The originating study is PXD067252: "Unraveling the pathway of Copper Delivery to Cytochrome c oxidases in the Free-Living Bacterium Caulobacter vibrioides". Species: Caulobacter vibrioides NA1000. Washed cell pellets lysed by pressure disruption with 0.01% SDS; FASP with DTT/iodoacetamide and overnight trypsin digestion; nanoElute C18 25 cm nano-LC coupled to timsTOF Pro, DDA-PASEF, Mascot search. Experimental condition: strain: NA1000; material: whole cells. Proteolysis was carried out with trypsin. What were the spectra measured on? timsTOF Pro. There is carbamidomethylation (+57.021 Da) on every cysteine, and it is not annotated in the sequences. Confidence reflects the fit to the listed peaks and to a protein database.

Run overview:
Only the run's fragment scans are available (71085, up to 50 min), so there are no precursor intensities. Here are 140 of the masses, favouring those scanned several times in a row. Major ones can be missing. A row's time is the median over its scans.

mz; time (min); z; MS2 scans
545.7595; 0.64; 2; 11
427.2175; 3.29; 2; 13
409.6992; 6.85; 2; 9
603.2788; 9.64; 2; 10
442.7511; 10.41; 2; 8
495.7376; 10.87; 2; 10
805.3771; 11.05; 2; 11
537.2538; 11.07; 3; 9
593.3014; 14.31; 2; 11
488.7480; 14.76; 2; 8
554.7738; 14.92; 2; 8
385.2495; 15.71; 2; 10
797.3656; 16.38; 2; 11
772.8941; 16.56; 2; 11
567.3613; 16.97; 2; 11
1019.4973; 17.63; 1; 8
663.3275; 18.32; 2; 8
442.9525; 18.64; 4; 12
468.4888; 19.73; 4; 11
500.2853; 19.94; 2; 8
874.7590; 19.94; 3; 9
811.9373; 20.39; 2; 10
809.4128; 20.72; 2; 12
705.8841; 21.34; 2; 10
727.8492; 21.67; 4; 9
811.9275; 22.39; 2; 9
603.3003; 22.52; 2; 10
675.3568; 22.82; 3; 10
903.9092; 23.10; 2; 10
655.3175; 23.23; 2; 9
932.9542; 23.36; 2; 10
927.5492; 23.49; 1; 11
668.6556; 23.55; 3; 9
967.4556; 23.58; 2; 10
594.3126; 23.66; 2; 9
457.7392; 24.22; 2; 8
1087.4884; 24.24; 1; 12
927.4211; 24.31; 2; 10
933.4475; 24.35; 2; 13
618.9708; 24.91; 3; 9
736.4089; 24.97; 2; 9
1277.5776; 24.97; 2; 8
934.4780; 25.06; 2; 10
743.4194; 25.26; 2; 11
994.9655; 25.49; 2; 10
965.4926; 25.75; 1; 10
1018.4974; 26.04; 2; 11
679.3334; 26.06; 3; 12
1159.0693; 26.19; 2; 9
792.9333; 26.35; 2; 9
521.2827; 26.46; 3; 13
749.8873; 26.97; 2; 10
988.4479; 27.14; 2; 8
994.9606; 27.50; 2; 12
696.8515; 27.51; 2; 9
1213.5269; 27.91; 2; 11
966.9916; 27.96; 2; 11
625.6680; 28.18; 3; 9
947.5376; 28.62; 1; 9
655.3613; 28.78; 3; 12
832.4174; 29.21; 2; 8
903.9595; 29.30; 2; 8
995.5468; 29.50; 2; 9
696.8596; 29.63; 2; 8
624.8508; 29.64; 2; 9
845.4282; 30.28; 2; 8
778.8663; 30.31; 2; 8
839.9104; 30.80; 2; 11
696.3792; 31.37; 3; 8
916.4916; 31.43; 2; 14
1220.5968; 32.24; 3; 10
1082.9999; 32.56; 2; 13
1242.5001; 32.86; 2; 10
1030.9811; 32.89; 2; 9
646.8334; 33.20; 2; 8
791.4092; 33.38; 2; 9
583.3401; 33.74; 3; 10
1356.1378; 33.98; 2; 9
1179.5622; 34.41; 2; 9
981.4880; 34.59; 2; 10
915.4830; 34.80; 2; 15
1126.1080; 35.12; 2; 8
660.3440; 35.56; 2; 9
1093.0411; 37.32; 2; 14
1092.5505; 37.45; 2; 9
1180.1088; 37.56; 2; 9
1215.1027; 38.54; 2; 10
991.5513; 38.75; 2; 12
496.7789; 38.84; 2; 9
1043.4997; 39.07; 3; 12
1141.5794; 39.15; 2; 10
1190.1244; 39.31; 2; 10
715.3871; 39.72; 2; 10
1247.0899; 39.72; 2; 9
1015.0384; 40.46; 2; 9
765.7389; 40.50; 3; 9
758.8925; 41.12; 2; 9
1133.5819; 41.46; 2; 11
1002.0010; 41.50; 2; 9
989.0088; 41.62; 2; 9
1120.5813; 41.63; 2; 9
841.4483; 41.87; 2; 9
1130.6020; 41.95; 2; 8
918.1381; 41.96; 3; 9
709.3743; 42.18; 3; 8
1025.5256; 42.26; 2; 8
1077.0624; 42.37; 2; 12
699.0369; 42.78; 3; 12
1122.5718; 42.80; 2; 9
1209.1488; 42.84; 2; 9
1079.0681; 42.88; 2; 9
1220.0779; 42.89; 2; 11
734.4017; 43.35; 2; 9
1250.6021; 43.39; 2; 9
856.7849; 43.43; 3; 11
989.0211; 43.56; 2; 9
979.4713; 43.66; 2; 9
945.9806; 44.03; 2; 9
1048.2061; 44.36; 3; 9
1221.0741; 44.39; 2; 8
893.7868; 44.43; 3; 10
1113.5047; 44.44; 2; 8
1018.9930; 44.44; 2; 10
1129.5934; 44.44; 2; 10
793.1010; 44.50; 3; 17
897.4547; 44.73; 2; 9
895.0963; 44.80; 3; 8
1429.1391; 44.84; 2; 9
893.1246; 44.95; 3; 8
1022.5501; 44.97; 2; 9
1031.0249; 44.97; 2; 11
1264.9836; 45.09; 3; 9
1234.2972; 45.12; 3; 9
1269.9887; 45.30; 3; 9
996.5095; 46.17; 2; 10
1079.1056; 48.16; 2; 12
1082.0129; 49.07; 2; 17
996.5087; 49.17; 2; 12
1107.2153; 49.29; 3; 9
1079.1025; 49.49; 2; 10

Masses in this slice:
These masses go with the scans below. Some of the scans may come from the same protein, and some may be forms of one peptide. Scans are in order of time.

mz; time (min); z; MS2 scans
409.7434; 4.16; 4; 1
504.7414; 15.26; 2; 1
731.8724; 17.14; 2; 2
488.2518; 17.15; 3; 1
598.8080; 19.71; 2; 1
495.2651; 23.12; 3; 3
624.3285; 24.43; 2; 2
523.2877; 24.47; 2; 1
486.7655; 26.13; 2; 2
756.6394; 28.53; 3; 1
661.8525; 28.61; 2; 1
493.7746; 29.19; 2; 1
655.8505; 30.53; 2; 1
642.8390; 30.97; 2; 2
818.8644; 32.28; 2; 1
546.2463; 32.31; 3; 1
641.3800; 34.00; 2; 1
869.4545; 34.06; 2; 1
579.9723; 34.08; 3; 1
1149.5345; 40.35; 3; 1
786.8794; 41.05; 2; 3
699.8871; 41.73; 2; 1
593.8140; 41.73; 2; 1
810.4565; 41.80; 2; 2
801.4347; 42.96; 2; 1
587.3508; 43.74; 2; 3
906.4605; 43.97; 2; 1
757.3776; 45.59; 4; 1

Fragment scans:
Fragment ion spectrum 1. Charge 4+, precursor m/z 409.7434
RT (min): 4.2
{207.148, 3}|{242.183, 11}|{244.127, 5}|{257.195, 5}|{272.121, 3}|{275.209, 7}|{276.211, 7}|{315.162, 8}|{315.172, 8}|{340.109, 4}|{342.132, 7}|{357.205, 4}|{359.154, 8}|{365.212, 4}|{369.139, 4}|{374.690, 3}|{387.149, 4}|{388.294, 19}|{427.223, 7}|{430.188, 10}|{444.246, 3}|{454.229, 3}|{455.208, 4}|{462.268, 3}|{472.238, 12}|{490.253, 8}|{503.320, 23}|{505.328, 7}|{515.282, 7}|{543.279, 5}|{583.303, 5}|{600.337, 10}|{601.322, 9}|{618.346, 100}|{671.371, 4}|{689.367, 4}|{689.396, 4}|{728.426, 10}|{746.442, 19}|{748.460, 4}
Call: DVGLSKREVPPVLAR
P(correct): 60%
Source protein: a variant or close relative of Uncharacterized protein (CCNA_03889, A0A0H3ICS0), if the peptide is right
Annotation: 244.127 (a3); 272.121 (b3); 444.246 (a5); 454.229 (b5-H2O); 472.238 (b5); 583.303 (b6-NH3); 600.337 (b6)
Likely co-fragmented peptide: AKDDLKK (2+), giving 275.209 (y2); 388.294 (y3); 503.320 (y4); 543.279 (b5); 618.346 (y5); 671.371 (b6); 746.442 (y6)

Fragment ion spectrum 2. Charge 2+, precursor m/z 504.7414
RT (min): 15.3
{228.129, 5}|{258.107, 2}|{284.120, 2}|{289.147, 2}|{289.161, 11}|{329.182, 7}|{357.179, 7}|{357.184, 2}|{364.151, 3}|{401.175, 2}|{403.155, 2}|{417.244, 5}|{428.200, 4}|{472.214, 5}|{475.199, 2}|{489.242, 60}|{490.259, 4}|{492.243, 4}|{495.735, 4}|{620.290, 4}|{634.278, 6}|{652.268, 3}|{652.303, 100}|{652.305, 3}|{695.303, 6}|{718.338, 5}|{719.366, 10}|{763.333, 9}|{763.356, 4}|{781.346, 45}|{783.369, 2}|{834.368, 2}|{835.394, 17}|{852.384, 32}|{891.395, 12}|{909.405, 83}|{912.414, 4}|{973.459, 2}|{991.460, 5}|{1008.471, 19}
Call: VGAEYAENR
P(correct): 99%
Source protein: Uncharacterized protein (CCNA_03889, A0A0H3ICS0)
Annotation: 258.107 (int. GAE); 289.161 (y2); 329.182 (a4); 357.179 (b4); 364.151 (int. AEY); 401.175 (y3-NH3); 472.214 (y4-NH3); 489.242 (y4); 495.735 (prec-H2O 2+); 652.305 (y5); 763.333 (y6-H2O); 781.346 (y6); 834.368 (b8); 852.384 (y7); 891.395 (y8-H2O); 909.405 (y8); 1008.471 (prec)

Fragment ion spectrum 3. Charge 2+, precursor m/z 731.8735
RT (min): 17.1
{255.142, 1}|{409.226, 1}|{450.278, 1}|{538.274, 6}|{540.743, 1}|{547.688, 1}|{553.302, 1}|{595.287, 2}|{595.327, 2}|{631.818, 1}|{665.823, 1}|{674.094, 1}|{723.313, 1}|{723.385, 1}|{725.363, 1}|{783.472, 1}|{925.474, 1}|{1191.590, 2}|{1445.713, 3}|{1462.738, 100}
Call: AGPTIVDRDEHPR
P(correct): 90%
Source protein: 3-oxoadipyl-CoA thiolase (CCNA_02490, A0A0H3C9X2)
Annotation: 255.142 (y2-NH3); 409.226 (y3); 538.274 (y4); 925.474 (b9); 1191.590 (b11); 1462.738 (prec)

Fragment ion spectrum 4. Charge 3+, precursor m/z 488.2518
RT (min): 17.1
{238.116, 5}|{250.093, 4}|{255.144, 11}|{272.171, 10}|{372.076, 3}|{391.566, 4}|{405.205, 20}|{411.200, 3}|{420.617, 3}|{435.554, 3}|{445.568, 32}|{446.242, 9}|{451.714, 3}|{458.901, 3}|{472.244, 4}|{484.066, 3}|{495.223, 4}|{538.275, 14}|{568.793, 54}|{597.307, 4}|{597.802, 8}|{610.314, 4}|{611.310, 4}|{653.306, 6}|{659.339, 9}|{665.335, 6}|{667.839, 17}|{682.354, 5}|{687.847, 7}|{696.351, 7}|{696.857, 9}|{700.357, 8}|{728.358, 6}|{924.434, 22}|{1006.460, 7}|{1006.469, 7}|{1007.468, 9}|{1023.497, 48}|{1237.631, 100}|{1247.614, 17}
Call: AGPTIVDRDEHPR
P(correct): 99%
Source protein: 3-oxoadipyl-CoA thiolase (CCNA_02490, A0A0H3C9X2)
Annotation: 255.144 (y2-NH3); 272.171 (y2); 405.205 (y6 2+); 445.568 (y11 3+); 538.275 (y4); 568.793 (y9 2+); 610.314 (y10-H2O 2+); 653.306 (y5); 659.339 (y11-NH3 2+); 667.839 (y11 2+); 687.847 (y12-NH3 2+); 696.351 (y12 2+); 696.857 (y12 2+ iso1); 924.434 (y7); 1006.469 (y8-NH3); 1023.497 (y8); 1237.631 (y10)

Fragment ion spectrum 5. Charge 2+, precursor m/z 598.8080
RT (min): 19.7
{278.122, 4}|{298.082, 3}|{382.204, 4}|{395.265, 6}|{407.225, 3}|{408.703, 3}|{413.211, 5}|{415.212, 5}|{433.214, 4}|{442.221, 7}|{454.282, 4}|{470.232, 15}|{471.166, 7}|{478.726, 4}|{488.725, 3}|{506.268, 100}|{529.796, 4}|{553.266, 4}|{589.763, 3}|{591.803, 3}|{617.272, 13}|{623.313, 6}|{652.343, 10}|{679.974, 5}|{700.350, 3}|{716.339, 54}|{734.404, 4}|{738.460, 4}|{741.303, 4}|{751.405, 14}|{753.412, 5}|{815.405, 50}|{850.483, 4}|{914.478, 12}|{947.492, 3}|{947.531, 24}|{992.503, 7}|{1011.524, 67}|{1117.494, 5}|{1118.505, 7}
Call: GQPVVVM(ox)GHEK
P(correct): 99%
Source protein: Acetyl-coenzyme A carboxylase carboxyl transferase subunit alpha (accA, B8H2N7)
Annotation: 382.204 (b4); 395.265 (int. PVVV); 413.211 (y3); 470.232 (y4); 471.166 (int. M(ox)GHE); 506.268 (y9 2+); 617.272 (y5); 652.343 (y6-CH4SO); 716.339 (y6); 751.405 (y7-CH4SO); 815.405 (y7); 914.478 (y8); 947.531 (y9-CH4SO); 1011.524 (y9)

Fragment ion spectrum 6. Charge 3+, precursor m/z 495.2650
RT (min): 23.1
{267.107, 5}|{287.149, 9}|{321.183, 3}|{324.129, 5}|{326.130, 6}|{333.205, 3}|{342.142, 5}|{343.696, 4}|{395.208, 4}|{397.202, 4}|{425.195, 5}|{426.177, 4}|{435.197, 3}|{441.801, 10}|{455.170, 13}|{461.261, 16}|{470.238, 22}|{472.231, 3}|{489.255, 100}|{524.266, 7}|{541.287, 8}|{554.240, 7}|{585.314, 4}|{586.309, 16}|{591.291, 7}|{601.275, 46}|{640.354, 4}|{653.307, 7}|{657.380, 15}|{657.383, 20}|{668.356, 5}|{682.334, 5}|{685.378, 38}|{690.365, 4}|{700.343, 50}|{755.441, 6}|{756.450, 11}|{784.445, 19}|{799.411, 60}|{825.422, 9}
Call: FRGQPVVVMGHEK
P(correct): 99%
Source protein: Acetyl-coenzyme A carboxylase carboxyl transferase subunit alpha (accA, B8H2N7)
Annotation: 267.107 (int. HE); 287.149 (b2-NH3); 324.129 (int. GHE); 326.130 (int. MGH); 333.205 (a3); 395.208 (y3-H2O); 425.195 (int. VMGH); 455.170 (int. MGHE); 461.261 (a4); 470.238 (y4); 472.231 (b4-NH3); 489.255 (b4); 586.309 (b5); 601.275 (y5); 657.383 (a6); 668.356 (b6-NH3); 682.334 (y6-H2O); 685.378 (b6); 700.343 (y6); 756.450 (a7); 784.445 (b7); 799.411 (y7)

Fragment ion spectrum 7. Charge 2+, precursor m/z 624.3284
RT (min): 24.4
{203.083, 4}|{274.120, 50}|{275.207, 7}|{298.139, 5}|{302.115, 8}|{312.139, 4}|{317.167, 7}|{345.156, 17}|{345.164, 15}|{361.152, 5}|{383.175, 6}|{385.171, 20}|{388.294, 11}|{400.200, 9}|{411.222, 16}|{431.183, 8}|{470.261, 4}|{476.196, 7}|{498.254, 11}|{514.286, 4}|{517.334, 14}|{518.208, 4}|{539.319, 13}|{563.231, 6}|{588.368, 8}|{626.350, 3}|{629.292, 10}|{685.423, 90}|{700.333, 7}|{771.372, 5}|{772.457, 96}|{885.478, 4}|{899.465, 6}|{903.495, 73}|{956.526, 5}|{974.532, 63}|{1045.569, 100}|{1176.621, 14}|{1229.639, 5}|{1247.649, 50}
Call: AMAAMSPAELKK
P(correct): 99%
Source protein: Acetyl-coenzyme A carboxylase carboxyl transferase subunit alpha (accA, B8H2N7)
Annotation: 203.083 (b2); 274.120 (b3); 275.207 (y2); 298.139 (int. PAE); 345.156 (b4); 361.152 (int. AAMS); 385.171 (int. SPAE); 388.294 (y3); 411.222 (int. PAEL); 476.196 (b5); 514.286 (y10-H2O 2+); 517.334 (y4); 539.319 (int. PAELK); 563.231 (b6); 588.368 (y5); 685.423 (y6); 772.457 (y7); 885.478 (y8-H2O); 903.495 (y8); 956.526 (y9-H2O); 974.532 (y9); 1045.569 (y10); 1176.621 (y11); 1247.649 (prec)

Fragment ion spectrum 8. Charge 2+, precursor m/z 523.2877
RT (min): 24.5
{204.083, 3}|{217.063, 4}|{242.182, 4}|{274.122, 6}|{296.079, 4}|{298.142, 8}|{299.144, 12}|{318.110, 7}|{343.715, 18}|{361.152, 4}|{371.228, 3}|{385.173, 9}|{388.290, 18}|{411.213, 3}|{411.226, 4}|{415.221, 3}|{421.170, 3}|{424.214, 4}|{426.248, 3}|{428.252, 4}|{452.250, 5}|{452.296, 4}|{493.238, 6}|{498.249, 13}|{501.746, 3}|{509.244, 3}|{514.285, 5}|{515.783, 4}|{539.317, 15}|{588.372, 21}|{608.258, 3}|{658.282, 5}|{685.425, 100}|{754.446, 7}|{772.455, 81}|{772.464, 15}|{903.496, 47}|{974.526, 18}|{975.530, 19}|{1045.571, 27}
Relative to scan 7, this peptide measures about 202.08 Da lighter. Shared peaks include scan 7's y3, y5, y6, y7, y8 and y9. Moved by the same mass: scan 7's b5 to 274.122 (b3 here), b6 to 361.152 (b4 here).
Call: AAMSPAELKK
P(correct): 99%
Source protein: Acetyl-coenzyme A carboxylase carboxyl transferase subunit alpha (accA, B8H2N7)
Annotation: 274.122 (b3); 361.152 (b4); 371.228 (int. ELK); 385.173 (int. SPAE); 388.290 (y3); 452.250 (y8 2+); 514.285 (prec-H2O 2+); 539.317 (int. PAELK); 588.372 (y5); 658.282 (b7); 685.425 (y6); 754.446 (y7-H2O); 772.455 (y7); 903.496 (y8); 974.526 (y9); 975.530 (y9 iso1); 1045.571 (prec)

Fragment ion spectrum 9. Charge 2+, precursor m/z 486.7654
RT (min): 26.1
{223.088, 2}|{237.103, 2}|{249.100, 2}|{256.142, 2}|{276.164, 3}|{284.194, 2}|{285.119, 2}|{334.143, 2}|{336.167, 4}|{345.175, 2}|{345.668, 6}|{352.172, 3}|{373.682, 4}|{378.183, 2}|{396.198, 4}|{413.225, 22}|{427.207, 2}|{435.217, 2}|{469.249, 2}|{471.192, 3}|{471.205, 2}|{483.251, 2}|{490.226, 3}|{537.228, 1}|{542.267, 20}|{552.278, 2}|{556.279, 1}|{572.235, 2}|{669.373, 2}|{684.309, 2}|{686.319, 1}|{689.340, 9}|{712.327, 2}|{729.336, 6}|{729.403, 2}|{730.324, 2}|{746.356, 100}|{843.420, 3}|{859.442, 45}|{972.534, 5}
Call: LLGFEHTR
P(correct): 99%
Source protein: Small heat shock protein (CCNA_03706, A0A0H3CE27)
Annotation: 276.164 (y2); 284.194 (b3); 336.167 (y5-H2O 2+); 345.175 (y5 2+); 373.682 (y6 2+); 396.198 (y3-NH3); 413.225 (y3); 542.267 (y4); 689.340 (y5); 729.336 (y6-NH3); 746.356 (y6); 859.442 (y7)

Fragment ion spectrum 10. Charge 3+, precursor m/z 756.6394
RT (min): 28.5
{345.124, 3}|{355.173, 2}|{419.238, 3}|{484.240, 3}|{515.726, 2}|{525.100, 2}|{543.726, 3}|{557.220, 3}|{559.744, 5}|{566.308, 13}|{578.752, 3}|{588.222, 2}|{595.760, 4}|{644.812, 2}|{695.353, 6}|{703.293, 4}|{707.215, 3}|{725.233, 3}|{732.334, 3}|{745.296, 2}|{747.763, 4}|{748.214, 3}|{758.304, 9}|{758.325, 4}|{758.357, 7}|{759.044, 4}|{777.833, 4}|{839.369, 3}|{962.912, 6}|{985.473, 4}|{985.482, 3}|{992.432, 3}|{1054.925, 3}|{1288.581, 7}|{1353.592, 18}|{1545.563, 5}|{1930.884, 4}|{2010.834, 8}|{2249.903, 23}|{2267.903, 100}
Call: CPSCSDHAPTYCHEFFPR
P(correct): 90%
Source protein: Aryl-alcohol dehydrogenase (CCNA_02479, A0A0H3C967)
Annotation: 345.124 (b3); 419.238 (y3); 566.308 (y4); 695.353 (y5); 703.293 (y17 3+); 707.215 (b6); 992.432 (y7); 1353.592 (y10); 2010.834 (y16); 2267.903 (prec)

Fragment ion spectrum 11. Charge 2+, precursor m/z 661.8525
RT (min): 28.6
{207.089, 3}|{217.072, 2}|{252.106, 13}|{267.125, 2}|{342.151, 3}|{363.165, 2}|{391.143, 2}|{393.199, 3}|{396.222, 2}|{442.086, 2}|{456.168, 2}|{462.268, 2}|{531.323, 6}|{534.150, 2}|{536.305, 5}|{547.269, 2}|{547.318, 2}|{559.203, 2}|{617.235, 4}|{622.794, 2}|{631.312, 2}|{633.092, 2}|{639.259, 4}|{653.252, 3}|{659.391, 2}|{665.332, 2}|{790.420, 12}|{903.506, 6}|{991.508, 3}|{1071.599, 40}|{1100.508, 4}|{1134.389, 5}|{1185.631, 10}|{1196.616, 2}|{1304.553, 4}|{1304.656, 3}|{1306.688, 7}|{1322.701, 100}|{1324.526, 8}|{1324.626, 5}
Call: HNPAIMQTLAAR
P(correct): 99%
Source protein: Anhydro-N-acetylmuramic acid kinase (anmK, Q9A757)
Annotation: 252.106 (b2); 396.222 (int. NPAI); 531.323 (y5); 536.305 (y10 2+); 659.391 (y6); 790.420 (y7); 903.506 (y8); 1071.599 (y10); 1185.631 (y11); 1322.701 (prec)

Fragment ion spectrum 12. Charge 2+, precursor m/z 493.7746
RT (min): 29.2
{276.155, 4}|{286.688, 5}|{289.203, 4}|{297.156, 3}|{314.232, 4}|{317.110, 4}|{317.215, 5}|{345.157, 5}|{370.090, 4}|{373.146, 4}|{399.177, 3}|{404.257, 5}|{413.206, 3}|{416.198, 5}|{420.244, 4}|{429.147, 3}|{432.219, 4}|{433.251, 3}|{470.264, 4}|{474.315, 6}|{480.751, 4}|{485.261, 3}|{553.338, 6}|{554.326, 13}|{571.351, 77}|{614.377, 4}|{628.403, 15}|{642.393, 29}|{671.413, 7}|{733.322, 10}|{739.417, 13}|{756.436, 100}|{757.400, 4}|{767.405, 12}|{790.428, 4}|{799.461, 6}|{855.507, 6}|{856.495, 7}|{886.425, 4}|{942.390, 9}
Call: MVNAPSVLR
P(correct): 99%
Source protein: ATP-grasp domain protein (CCNA_03848, A0A0H3CDC5)
Annotation: 345.157 (b3); 399.177 (b4-NH3); 416.198 (b4); 485.261 (prec-NH3 2+); 553.338 (y5-H2O); 554.326 (y5-NH3); 571.351 (y5); 642.393 (y6); 739.417 (y7-NH3); 756.436 (y7); 855.507 (y8)

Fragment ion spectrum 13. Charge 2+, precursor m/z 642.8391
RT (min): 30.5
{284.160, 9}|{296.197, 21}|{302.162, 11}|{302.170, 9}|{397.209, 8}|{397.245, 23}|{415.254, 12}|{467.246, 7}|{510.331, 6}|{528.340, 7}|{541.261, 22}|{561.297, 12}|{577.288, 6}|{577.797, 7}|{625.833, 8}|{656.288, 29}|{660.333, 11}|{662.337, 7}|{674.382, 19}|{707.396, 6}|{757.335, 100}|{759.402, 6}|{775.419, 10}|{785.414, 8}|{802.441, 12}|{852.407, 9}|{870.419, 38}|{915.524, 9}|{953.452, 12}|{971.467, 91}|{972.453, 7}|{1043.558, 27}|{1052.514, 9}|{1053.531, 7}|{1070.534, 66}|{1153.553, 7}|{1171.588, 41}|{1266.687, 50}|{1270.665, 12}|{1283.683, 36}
Call: ITVTLTDGSSYK
P(correct): 99%
Source protein: Large ribosomal subunit protein bL31 (rpmE, B8H4M5)
Annotation: 284.160 (int. TVT-H2O); 296.197 (b3-H2O); 302.170 (int. TVT); 397.209 (y3); 397.245 (b4-H2O); 415.254 (b4); 510.331 (b5-H2O); 528.340 (b5); 541.261 (y5); 577.288 (y11-H2O 2+); 656.288 (y6); 757.335 (y7); 852.407 (y8-H2O); 870.419 (y8); 953.452 (y9-H2O); 971.467 (y9); 1070.534 (y10); 1171.588 (y11)

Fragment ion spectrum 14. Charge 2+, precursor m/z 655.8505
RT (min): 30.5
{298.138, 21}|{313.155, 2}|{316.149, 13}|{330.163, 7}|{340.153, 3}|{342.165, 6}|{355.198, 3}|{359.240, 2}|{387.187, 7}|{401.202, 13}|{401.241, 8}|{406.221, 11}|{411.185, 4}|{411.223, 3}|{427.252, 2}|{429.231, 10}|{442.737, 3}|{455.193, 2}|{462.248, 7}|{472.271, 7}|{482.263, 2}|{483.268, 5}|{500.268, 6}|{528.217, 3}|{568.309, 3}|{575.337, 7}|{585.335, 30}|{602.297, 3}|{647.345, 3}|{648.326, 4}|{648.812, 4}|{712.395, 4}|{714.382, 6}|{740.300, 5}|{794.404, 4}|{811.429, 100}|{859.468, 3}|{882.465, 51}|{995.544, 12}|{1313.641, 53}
Call: VSEIAPEPEALR
P(correct): 99%
Source protein: ATP-grasp domain protein (CCNA_03848, A0A0H3CDC5)
Annotation: 298.138 (b3-H2O); 316.149 (b3); 330.163 (int. SEI); 359.240 (y3); 401.202 (int. SEIA); 401.241 (a4); 406.221 (y7 2+); 411.223 (b4-H2O); 429.231 (b4); 482.263 (b5-H2O); 500.268 (b5); 568.309 (y5-NH3); 585.335 (y5); 647.345 (prec-NH3 2+); 714.382 (y6); 794.404 (y7-NH3); 811.429 (y7); 882.465 (y8); 995.544 (y9)

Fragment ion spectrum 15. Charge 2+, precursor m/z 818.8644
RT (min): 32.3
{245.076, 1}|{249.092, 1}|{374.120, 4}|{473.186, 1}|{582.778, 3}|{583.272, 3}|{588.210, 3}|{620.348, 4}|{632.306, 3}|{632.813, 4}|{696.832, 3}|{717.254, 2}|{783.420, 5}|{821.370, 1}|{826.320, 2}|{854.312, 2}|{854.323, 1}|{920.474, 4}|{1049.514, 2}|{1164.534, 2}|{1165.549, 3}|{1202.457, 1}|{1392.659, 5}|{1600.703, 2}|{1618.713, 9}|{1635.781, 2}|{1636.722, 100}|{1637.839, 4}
Call: DEEVDEHYNAIFR
P(correct): 99%
Source protein: Phosphate-specific transport system accessory protein PhoU homolog (phoU, B8GYG5)
Annotation: 245.076 (b2); 374.120 (b3); 473.186 (b4); 582.778 (y9 2+); 588.210 (b5); 620.348 (y5); 632.306 (y10 2+); 632.813 (y10 2+ iso1); 696.832 (y11 2+); 717.254 (b6); 783.420 (y6); 826.320 (a7); 854.312 (b7); 920.474 (y7); 1049.514 (y8); 1164.534 (y9); 1202.457 (b10); 1392.659 (y11); 1636.722 (prec)

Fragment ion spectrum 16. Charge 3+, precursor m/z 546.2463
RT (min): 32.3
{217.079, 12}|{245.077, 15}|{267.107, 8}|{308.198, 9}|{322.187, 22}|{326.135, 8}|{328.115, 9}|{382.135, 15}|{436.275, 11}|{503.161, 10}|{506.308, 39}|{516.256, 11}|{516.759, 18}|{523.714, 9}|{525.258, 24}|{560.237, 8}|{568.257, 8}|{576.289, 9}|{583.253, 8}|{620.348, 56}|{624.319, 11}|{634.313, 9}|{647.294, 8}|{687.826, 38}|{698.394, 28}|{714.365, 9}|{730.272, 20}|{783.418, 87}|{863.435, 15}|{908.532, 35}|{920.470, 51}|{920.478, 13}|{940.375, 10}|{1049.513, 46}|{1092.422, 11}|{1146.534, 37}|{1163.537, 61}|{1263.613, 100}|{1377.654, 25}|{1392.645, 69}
The same neutral mass as scan 15, at another charge and at about the same time. The peaks in common include that scan's b2, y5, y6, y7, y8 and y11.
Call: DEEVDEHYNAIFR
P(correct): 99%
Source protein: Phosphate-specific transport system accessory protein PhoU homolog (phoU, B8GYG5)
Annotation: 217.079 (a2); 245.077 (b2); 267.107 (int. EH); 322.187 (y2); 382.135 (int. DEH); 506.308 (y4); 516.256 (y8-H2O 2+); 516.759 (y8-NH3 2+); 525.258 (y8 2+); 620.348 (y5); 687.826 (y11-H2O 2+); 783.418 (y6); 920.478 (y7); 1049.513 (y8); 1146.534 (y9-H2O); 1263.613 (y10); 1392.645 (y11)

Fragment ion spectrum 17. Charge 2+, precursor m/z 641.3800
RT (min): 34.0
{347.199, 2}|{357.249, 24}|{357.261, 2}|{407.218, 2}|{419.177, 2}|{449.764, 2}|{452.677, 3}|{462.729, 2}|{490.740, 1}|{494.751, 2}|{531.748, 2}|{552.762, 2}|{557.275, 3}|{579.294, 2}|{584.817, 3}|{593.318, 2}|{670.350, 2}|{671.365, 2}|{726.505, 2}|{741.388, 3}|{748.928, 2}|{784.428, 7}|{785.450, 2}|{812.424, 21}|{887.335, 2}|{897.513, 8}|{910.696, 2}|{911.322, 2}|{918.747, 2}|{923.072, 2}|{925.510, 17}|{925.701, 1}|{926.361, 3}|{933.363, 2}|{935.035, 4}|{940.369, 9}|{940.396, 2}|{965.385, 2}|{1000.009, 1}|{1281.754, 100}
Call: VRADDLAAIPLK
P(correct): 90%
Source protein: 3-oxoadipyl-CoA thiolase (CCNA_02490, A0A0H3C9X2)
Annotation: 357.249 (y3); 670.350 (b6); 741.388 (b7); 784.428 (a8); 812.424 (b8); 897.513 (a9); 925.510 (b9); 1281.754 (prec)

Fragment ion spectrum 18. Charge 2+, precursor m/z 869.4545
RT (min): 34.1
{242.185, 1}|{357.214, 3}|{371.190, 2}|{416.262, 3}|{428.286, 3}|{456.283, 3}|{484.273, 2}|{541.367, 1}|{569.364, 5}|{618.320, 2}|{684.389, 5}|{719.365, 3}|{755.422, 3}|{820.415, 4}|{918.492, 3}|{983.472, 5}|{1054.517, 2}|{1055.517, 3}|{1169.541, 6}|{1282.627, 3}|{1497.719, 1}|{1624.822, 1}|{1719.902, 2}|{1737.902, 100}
Call: LKDVLDAYTTSDLQR
P(correct): 99%
Source protein: Phosphate-specific transport system accessory protein PhoU homolog (phoU, B8GYG5)
Annotation: 242.185 (b2); 357.214 (b3); 416.262 (y3); 428.286 (a4); 456.283 (b4); 541.367 (a5); 569.364 (b5); 618.320 (y5); 684.389 (b6); 719.365 (y6); 755.422 (b7); 820.415 (y7); 918.492 (b8); 983.472 (y8); 1054.517 (y9); 1169.541 (y10); 1282.627 (y11); 1624.822 (y14); 1737.902 (prec)

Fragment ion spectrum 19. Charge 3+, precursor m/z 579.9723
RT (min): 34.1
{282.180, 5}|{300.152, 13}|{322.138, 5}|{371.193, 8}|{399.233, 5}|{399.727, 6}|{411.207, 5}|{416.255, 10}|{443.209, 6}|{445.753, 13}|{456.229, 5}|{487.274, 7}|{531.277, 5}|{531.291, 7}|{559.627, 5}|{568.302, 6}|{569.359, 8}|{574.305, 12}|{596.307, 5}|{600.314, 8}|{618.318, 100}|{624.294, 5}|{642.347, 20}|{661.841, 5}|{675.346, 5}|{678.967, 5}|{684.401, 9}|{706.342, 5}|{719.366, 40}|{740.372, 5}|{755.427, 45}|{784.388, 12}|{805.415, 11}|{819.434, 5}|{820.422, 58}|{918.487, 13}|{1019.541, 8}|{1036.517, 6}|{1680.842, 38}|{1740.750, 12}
Same neutral mass as scan 18, at another charge and at about the same time. The peaks in common include scan 18's b5, b6, b7, b8, y3, y5, y6 and y7.
Call: LKDVLDAYTTSDLQR
P(correct): 99%
Source protein: Phosphate-specific transport system accessory protein PhoU homolog (phoU, B8GYG5)
Annotation: 399.233 (y3-NH3); 416.255 (y3); 443.209 (int. DVLD); 531.291 (y4); 569.359 (b5); 574.305 (prec-NH3 3+); 600.314 (y5-H2O); 618.318 (y5); 661.841 (b12 2+); 684.401 (b6); 719.366 (y6); 755.427 (b7); 820.422 (y7); 918.487 (b8); 1019.541 (b9); 1036.517 (y9-H2O)

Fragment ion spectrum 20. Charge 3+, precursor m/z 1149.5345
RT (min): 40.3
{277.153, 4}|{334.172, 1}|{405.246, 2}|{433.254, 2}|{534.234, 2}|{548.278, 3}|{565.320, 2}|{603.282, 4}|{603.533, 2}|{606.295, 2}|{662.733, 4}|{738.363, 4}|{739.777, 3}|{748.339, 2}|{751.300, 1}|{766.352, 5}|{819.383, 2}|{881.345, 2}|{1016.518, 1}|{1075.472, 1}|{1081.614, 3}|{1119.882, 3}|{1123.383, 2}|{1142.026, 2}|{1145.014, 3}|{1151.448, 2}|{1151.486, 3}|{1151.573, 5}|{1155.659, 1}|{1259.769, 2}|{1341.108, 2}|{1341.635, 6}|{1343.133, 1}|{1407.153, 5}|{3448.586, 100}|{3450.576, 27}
Call: LYGVDSMPETAENVATDYGVNREDQDAFALR
P(correct): 60%
Source protein: 3-oxoadipyl-CoA thiolase (CCNA_02490, A0A0H3C9X2), if the peptide is right
Annotation: 277.153 (b2); 334.172 (b3); 548.278 (b5); 748.339 (b7-H2O); 766.352 (b7); 1075.472 (b10-H2O); 1142.026 (y20 2+); 1341.108 (y24 2+)

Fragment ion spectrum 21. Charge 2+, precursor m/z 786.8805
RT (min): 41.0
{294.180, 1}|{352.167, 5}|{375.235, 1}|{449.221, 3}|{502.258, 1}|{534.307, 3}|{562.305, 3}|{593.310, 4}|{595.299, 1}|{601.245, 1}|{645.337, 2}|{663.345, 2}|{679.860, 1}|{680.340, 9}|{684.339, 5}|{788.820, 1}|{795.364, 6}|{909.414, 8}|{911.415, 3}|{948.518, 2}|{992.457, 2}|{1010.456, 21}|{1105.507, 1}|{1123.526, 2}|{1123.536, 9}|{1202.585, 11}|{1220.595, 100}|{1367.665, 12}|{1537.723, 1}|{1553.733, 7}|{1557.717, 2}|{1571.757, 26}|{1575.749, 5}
Call: no confident match
Part of the spectrum fits: FGFPLTNDSSMSLR (2+), giving 352.167 (b3); 375.235 (y3); 449.221 (b4); 562.305 (b5); 593.310 (y5); 680.340 (y6); 795.364 (y7); 909.414 (y8); 1010.456 (y9); 1123.536 (y10); 1220.595 (y11); 1367.665 (y12)

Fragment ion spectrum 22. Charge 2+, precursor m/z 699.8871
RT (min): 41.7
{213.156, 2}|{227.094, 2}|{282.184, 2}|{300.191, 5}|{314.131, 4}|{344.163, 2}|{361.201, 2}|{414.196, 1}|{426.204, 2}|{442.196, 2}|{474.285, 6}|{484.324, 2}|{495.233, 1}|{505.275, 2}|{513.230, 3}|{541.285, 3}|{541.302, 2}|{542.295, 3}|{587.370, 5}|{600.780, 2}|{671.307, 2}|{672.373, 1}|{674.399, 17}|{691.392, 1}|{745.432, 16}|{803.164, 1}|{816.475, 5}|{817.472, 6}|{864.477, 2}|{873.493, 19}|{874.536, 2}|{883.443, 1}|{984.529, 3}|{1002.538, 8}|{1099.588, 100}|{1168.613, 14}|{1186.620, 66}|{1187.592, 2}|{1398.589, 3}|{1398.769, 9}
Call: VISPEGAASILWR
P(correct): 99%
Source protein: Acetyl-coenzyme A carboxylase carboxyl transferase subunit alpha (accA, B8H2N7)
Annotation: 213.156 (b2); 282.184 (b3-H2O); 300.191 (b3); 361.201 (y2); 474.285 (y3); 513.230 (int. PEGAAS); 541.285 (y10-H2O 2+); 587.370 (y4); 674.399 (y5); 745.432 (y6); 816.475 (y7); 873.493 (y8); 984.529 (y9-H2O); 1002.538 (y9); 1099.588 (y10); 1168.613 (y11-H2O); 1186.620 (y11); 1398.769 (prec)

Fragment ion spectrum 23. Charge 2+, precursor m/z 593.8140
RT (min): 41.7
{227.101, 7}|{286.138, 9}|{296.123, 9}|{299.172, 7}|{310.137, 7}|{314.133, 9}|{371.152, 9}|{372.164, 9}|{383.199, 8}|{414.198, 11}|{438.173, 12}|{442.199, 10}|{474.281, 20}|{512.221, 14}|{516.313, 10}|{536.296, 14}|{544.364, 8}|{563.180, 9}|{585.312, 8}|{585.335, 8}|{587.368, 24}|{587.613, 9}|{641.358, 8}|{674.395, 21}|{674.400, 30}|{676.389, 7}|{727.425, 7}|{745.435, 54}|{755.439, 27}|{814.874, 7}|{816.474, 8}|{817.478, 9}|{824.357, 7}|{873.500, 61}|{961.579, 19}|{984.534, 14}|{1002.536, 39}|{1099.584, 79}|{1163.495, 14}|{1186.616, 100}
Compared with scan 22, this peptide measures about 212.15 Da lighter. The peaks in common include scan 22's y3, y4, y5, y6, y7, y8, y9 and y10.
Call: SPEGAASILWR
P(correct): 99%
Source protein: Acetyl-coenzyme A carboxylase carboxyl transferase subunit alpha (accA, B8H2N7)
Annotation: 227.101 (int. PE); 286.138 (a3); 296.123 (b3-H2O); 314.133 (b3); 371.152 (b4); 414.198 (a5); 442.199 (b5); 474.281 (y3); 585.312 (prec-NH3 2+); 587.368 (y4); 674.400 (y5); 727.425 (y6-H2O); 745.435 (y6); 816.474 (y7); 873.500 (y8); 984.534 (y9-H2O); 1002.536 (y9); 1099.584 (y10); 1186.616 (prec)

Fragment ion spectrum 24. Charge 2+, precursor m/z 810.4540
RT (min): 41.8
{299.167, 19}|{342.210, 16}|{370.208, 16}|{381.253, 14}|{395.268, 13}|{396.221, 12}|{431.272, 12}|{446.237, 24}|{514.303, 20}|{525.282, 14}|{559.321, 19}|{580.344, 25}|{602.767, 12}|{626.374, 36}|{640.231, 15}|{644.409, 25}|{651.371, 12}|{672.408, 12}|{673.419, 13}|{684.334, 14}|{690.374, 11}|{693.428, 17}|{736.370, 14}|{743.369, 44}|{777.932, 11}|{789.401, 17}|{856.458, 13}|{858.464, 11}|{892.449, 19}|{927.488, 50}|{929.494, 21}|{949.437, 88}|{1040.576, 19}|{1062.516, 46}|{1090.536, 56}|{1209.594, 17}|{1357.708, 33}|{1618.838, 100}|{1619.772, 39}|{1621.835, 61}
Call: AIGAGPIIAIDINPER
P(correct): 90%
Source protein: Aryl-alcohol dehydrogenase (CCNA_02479, A0A0H3C967)
Annotation: 370.208 (b5); 580.344 (b7); 693.428 (b8); 743.369 (y6); 856.458 (y7); 927.488 (y8); 1040.576 (y9)
Likely co-fragmented peptide: GQLLFIPDDQATFR (2+), giving 559.321 (b5); 672.408 (b6); 949.437 (y8); 1062.516 (y9); 1209.594 (y10)

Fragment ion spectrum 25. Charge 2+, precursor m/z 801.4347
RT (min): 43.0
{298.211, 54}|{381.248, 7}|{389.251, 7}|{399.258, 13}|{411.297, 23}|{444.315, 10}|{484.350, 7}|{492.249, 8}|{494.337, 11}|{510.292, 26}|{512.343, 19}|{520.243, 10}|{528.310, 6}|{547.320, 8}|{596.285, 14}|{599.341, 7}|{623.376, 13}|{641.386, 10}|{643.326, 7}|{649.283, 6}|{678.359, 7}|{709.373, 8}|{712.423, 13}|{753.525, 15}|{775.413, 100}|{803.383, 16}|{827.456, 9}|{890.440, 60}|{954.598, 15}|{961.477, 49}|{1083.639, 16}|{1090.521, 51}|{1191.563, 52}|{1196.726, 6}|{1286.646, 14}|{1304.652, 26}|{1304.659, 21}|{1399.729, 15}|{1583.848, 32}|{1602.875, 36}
Call: ALILTEADPMSALTR
P(correct): 99%
Source protein: Phosphate-specific transport system accessory protein PhoU homolog (phoU, B8GYG5)
Annotation: 298.211 (b3); 389.251 (y3); 411.297 (b4); 484.350 (a5); 494.337 (b5-H2O); 512.343 (b5); 547.320 (y5); 596.285 (y11 2+); 623.376 (b6-H2O); 641.386 (b6); 678.359 (y6); 709.373 (y13 2+); 712.423 (b7); 775.413 (y7); 827.456 (b8); 890.440 (y8); 961.477 (y9); 1090.521 (y10); 1191.563 (y11); 1286.646 (y12-H2O); 1304.652 (y12); 1399.729 (y13-H2O)
Likely co-fragmented peptide: FGDSIESNPVILALK (2+), giving 444.315 (y4); 520.243 (b5); 649.283 (b6); 753.525 (y7); 954.598 (y9); 1083.639 (y10); 1196.726 (y11)

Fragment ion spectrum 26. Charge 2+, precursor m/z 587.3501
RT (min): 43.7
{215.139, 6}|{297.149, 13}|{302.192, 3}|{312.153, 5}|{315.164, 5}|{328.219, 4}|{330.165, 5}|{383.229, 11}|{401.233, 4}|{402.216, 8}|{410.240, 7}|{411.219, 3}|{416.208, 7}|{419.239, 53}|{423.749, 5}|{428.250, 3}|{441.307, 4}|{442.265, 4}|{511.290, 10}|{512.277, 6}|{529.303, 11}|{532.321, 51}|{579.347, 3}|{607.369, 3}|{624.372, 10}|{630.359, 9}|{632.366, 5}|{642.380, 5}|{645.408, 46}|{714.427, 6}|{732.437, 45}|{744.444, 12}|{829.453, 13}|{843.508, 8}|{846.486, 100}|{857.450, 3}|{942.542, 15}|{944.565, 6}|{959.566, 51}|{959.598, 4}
Call: TLINSIIPFR
P(correct): 99%
Source protein: Uncharacterized protein (CCNA_03889, A0A0H3ICS0)
Annotation: 215.139 (b2); 315.164 (int. INS); 328.219 (b3); 402.216 (y3-NH3); 419.239 (y3); 423.749 (y7 2+); 428.250 (int. LINS); 442.265 (b4); 511.290 (b5-H2O); 512.277 (b5-NH3); 529.303 (b5); 532.321 (y4); 624.372 (b6-H2O); 642.380 (b6); 645.408 (y5); 714.427 (y6-H2O); 732.437 (y6); 829.453 (y7-NH3); 846.486 (y7); 942.542 (y8-NH3); 959.566 (y8)

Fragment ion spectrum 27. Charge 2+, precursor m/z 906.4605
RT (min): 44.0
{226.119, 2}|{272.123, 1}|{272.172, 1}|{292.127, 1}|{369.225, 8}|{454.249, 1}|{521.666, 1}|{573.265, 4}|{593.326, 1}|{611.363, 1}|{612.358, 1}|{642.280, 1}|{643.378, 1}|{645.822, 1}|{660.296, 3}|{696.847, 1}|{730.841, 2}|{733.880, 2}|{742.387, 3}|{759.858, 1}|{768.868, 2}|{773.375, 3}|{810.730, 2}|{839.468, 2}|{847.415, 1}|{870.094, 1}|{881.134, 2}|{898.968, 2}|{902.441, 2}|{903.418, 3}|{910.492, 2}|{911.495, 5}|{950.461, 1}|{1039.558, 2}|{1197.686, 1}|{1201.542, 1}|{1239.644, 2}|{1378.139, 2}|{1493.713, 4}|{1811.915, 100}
Call: SPSGPFSLEALDIEPPR
P(correct): 99%
Source protein: Aryl-alcohol dehydrogenase (CCNA_02479, A0A0H3C967)
Annotation: 272.123 (b3); 272.172 (y2); 369.225 (y3); 573.265 (b6); 611.363 (y5); 642.280 (b7-H2O); 660.296 (b7); 733.880 (y13-NH3 2+); 742.387 (y13 2+); 773.375 (b8); 839.468 (y7); 902.441 (b9); 910.492 (y8); 1039.558 (y9); 1239.644 (y11); 1811.915 (prec)

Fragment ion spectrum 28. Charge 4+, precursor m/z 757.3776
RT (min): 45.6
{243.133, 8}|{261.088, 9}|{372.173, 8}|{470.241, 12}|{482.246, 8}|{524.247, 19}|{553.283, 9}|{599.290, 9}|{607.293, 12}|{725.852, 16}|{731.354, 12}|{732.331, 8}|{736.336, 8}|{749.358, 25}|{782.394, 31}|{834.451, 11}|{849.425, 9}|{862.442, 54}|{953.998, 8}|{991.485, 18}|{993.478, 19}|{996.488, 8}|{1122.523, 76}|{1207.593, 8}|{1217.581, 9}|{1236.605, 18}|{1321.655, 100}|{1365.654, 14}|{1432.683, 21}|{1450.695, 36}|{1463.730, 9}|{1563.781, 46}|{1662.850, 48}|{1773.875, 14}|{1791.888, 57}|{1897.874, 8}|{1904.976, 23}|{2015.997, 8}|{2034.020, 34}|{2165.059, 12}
Call: GLDHTPQLMELEVIEPDLFLEHAHDK
P(correct): 99%
Source protein: ATP-grasp domain protein (CCNA_03848, A0A0H3CDC5)
Annotation: 243.133 (int. EL); 261.088 (int. ME); 372.173 (int. ELE); 470.241 (int. PQLM); 524.247 (b5); 599.290 (int. PQLME); 607.293 (y5); 725.852 (y12 2+); 731.354 (b7-H2O); 732.331 (b7-NH3); 736.336 (y6); 749.358 (b7); 782.394 (y13 2+); 834.451 (a8); 849.425 (y7); 862.442 (b8); 993.478 (b9); 996.488 (y8); 1122.523 (b10); 1321.655 (y11); 1432.683 (y12-H2O); 1450.695 (y12); 1463.730 (b13); 1563.781 (y13); 1662.850 (y14); 1773.875 (y15-H2O); 1791.888 (y15); 1904.976 (y16); 2015.997 (y17-H2O); 2034.020 (y17); 2165.059 (y18)

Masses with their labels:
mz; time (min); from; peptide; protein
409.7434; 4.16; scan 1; DVGLSKREVPPVLAR (uncertain); a variant or close relative of Uncharacterized protein (A0A0H3ICS0), if the peptide is right
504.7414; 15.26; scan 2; VGAEYAENR; Uncharacterized protein (A0A0H3ICS0)
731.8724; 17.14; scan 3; AGPTIVDRDEHPR; 3-oxoadipyl-CoA thiolase (A0A0H3C9X2)
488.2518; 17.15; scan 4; AGPTIVDRDEHPR; 3-oxoadipyl-CoA thiolase (A0A0H3C9X2)
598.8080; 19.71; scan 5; GQPVVVM(ox)GHEK; accA
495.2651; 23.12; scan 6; FRGQPVVVMGHEK; accA
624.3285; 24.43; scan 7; AMAAMSPAELKK; accA
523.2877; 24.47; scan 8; AAMSPAELKK; accA
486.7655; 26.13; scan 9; LLGFEHTR; Small heat shock protein (A0A0H3CE27)
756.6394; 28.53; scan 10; CPSCSDHAPTYCHEFFPR; Aryl-alcohol dehydrogenase (A0A0H3C967)
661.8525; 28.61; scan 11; HNPAIMQTLAAR; anmK
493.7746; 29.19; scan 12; MVNAPSVLR; ATP-grasp domain protein (A0A0H3CDC5)
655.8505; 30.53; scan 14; VSEIAPEPEALR; ATP-grasp domain protein (A0A0H3CDC5)
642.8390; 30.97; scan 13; ITVTLTDGSSYK; rpmE
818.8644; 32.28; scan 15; DEEVDEHYNAIFR; phoU
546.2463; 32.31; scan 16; DEEVDEHYNAIFR; phoU
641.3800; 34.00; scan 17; VRADDLAAIPLK; 3-oxoadipyl-CoA thiolase (A0A0H3C9X2)
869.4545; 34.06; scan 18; LKDVLDAYTTSDLQR; phoU
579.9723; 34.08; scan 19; LKDVLDAYTTSDLQR; phoU
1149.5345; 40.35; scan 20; LYGVDSMPETAENVATDYGVNREDQDAFALR (uncertain); 3-oxoadipyl-CoA thiolase (A0A0H3C9X2), if the peptide is right
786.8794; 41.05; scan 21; not assigned; -
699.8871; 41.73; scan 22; VISPEGAASILWR; accA
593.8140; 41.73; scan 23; SPEGAASILWR; accA
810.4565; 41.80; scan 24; AIGAGPIIAIDINPER; Aryl-alcohol dehydrogenase (A0A0H3C967)
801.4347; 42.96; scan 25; ALILTEADPMSALTR; phoU
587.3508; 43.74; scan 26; TLINSIIPFR; Uncharacterized protein (A0A0H3ICS0)
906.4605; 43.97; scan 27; SPSGPFSLEALDIEPPR; Aryl-alcohol dehydrogenase (A0A0H3C967)
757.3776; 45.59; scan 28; GLDHTPQLMELEVIEPDLFLEHAHDK; ATP-grasp domain protein (A0A0H3CDC5)

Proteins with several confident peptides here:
- Scans 2 and 26: 2 peptides of Uncharacterized protein (CCNA_03889, A0A0H3ICS0). These scans cover residues 102-110 and 121-130 of its 173 residues. Scan 1 may belong here too.
- Scans 3, 4 and 17: 2 peptides of 3-oxoadipyl-CoA thiolase (CCNA_02490, A0A0H3C9X2). These scans cover residues 24-35 and 214-226 of its 399 residues. Scan 20 may belong here too.
- Scans 5, 6, 7, 8, 22 and 23: 6 peptides of Acetyl-coenzyme A carboxylase carboxyl transferase subunit alpha (accA, B8H2N7). These scans cover residues 106-118, 225-237 and 294-305 of its 320 residues.
- Scans 10, 24 and 27: 3 peptides of Aryl-alcohol dehydrogenase (CCNA_02479, A0A0H3C967). These scans cover residues 10-26, 93-110 and 207-222 of its 366 residues.
- Scans 12, 14 and 28: 3 peptides of ATP-grasp domain protein (CCNA_03848, A0A0H3CDC5). These scans cover residues 84-92, 213-224 and 247-272 of its 285 residues.
- Scans 15, 16, 18, 19 and 25: 3 peptides of Phosphate-specific transport system accessory protein PhoU homolog (phoU, B8GYG5). These scans cover residues 108-122, 135-149 and 157-169 of its 230 residues.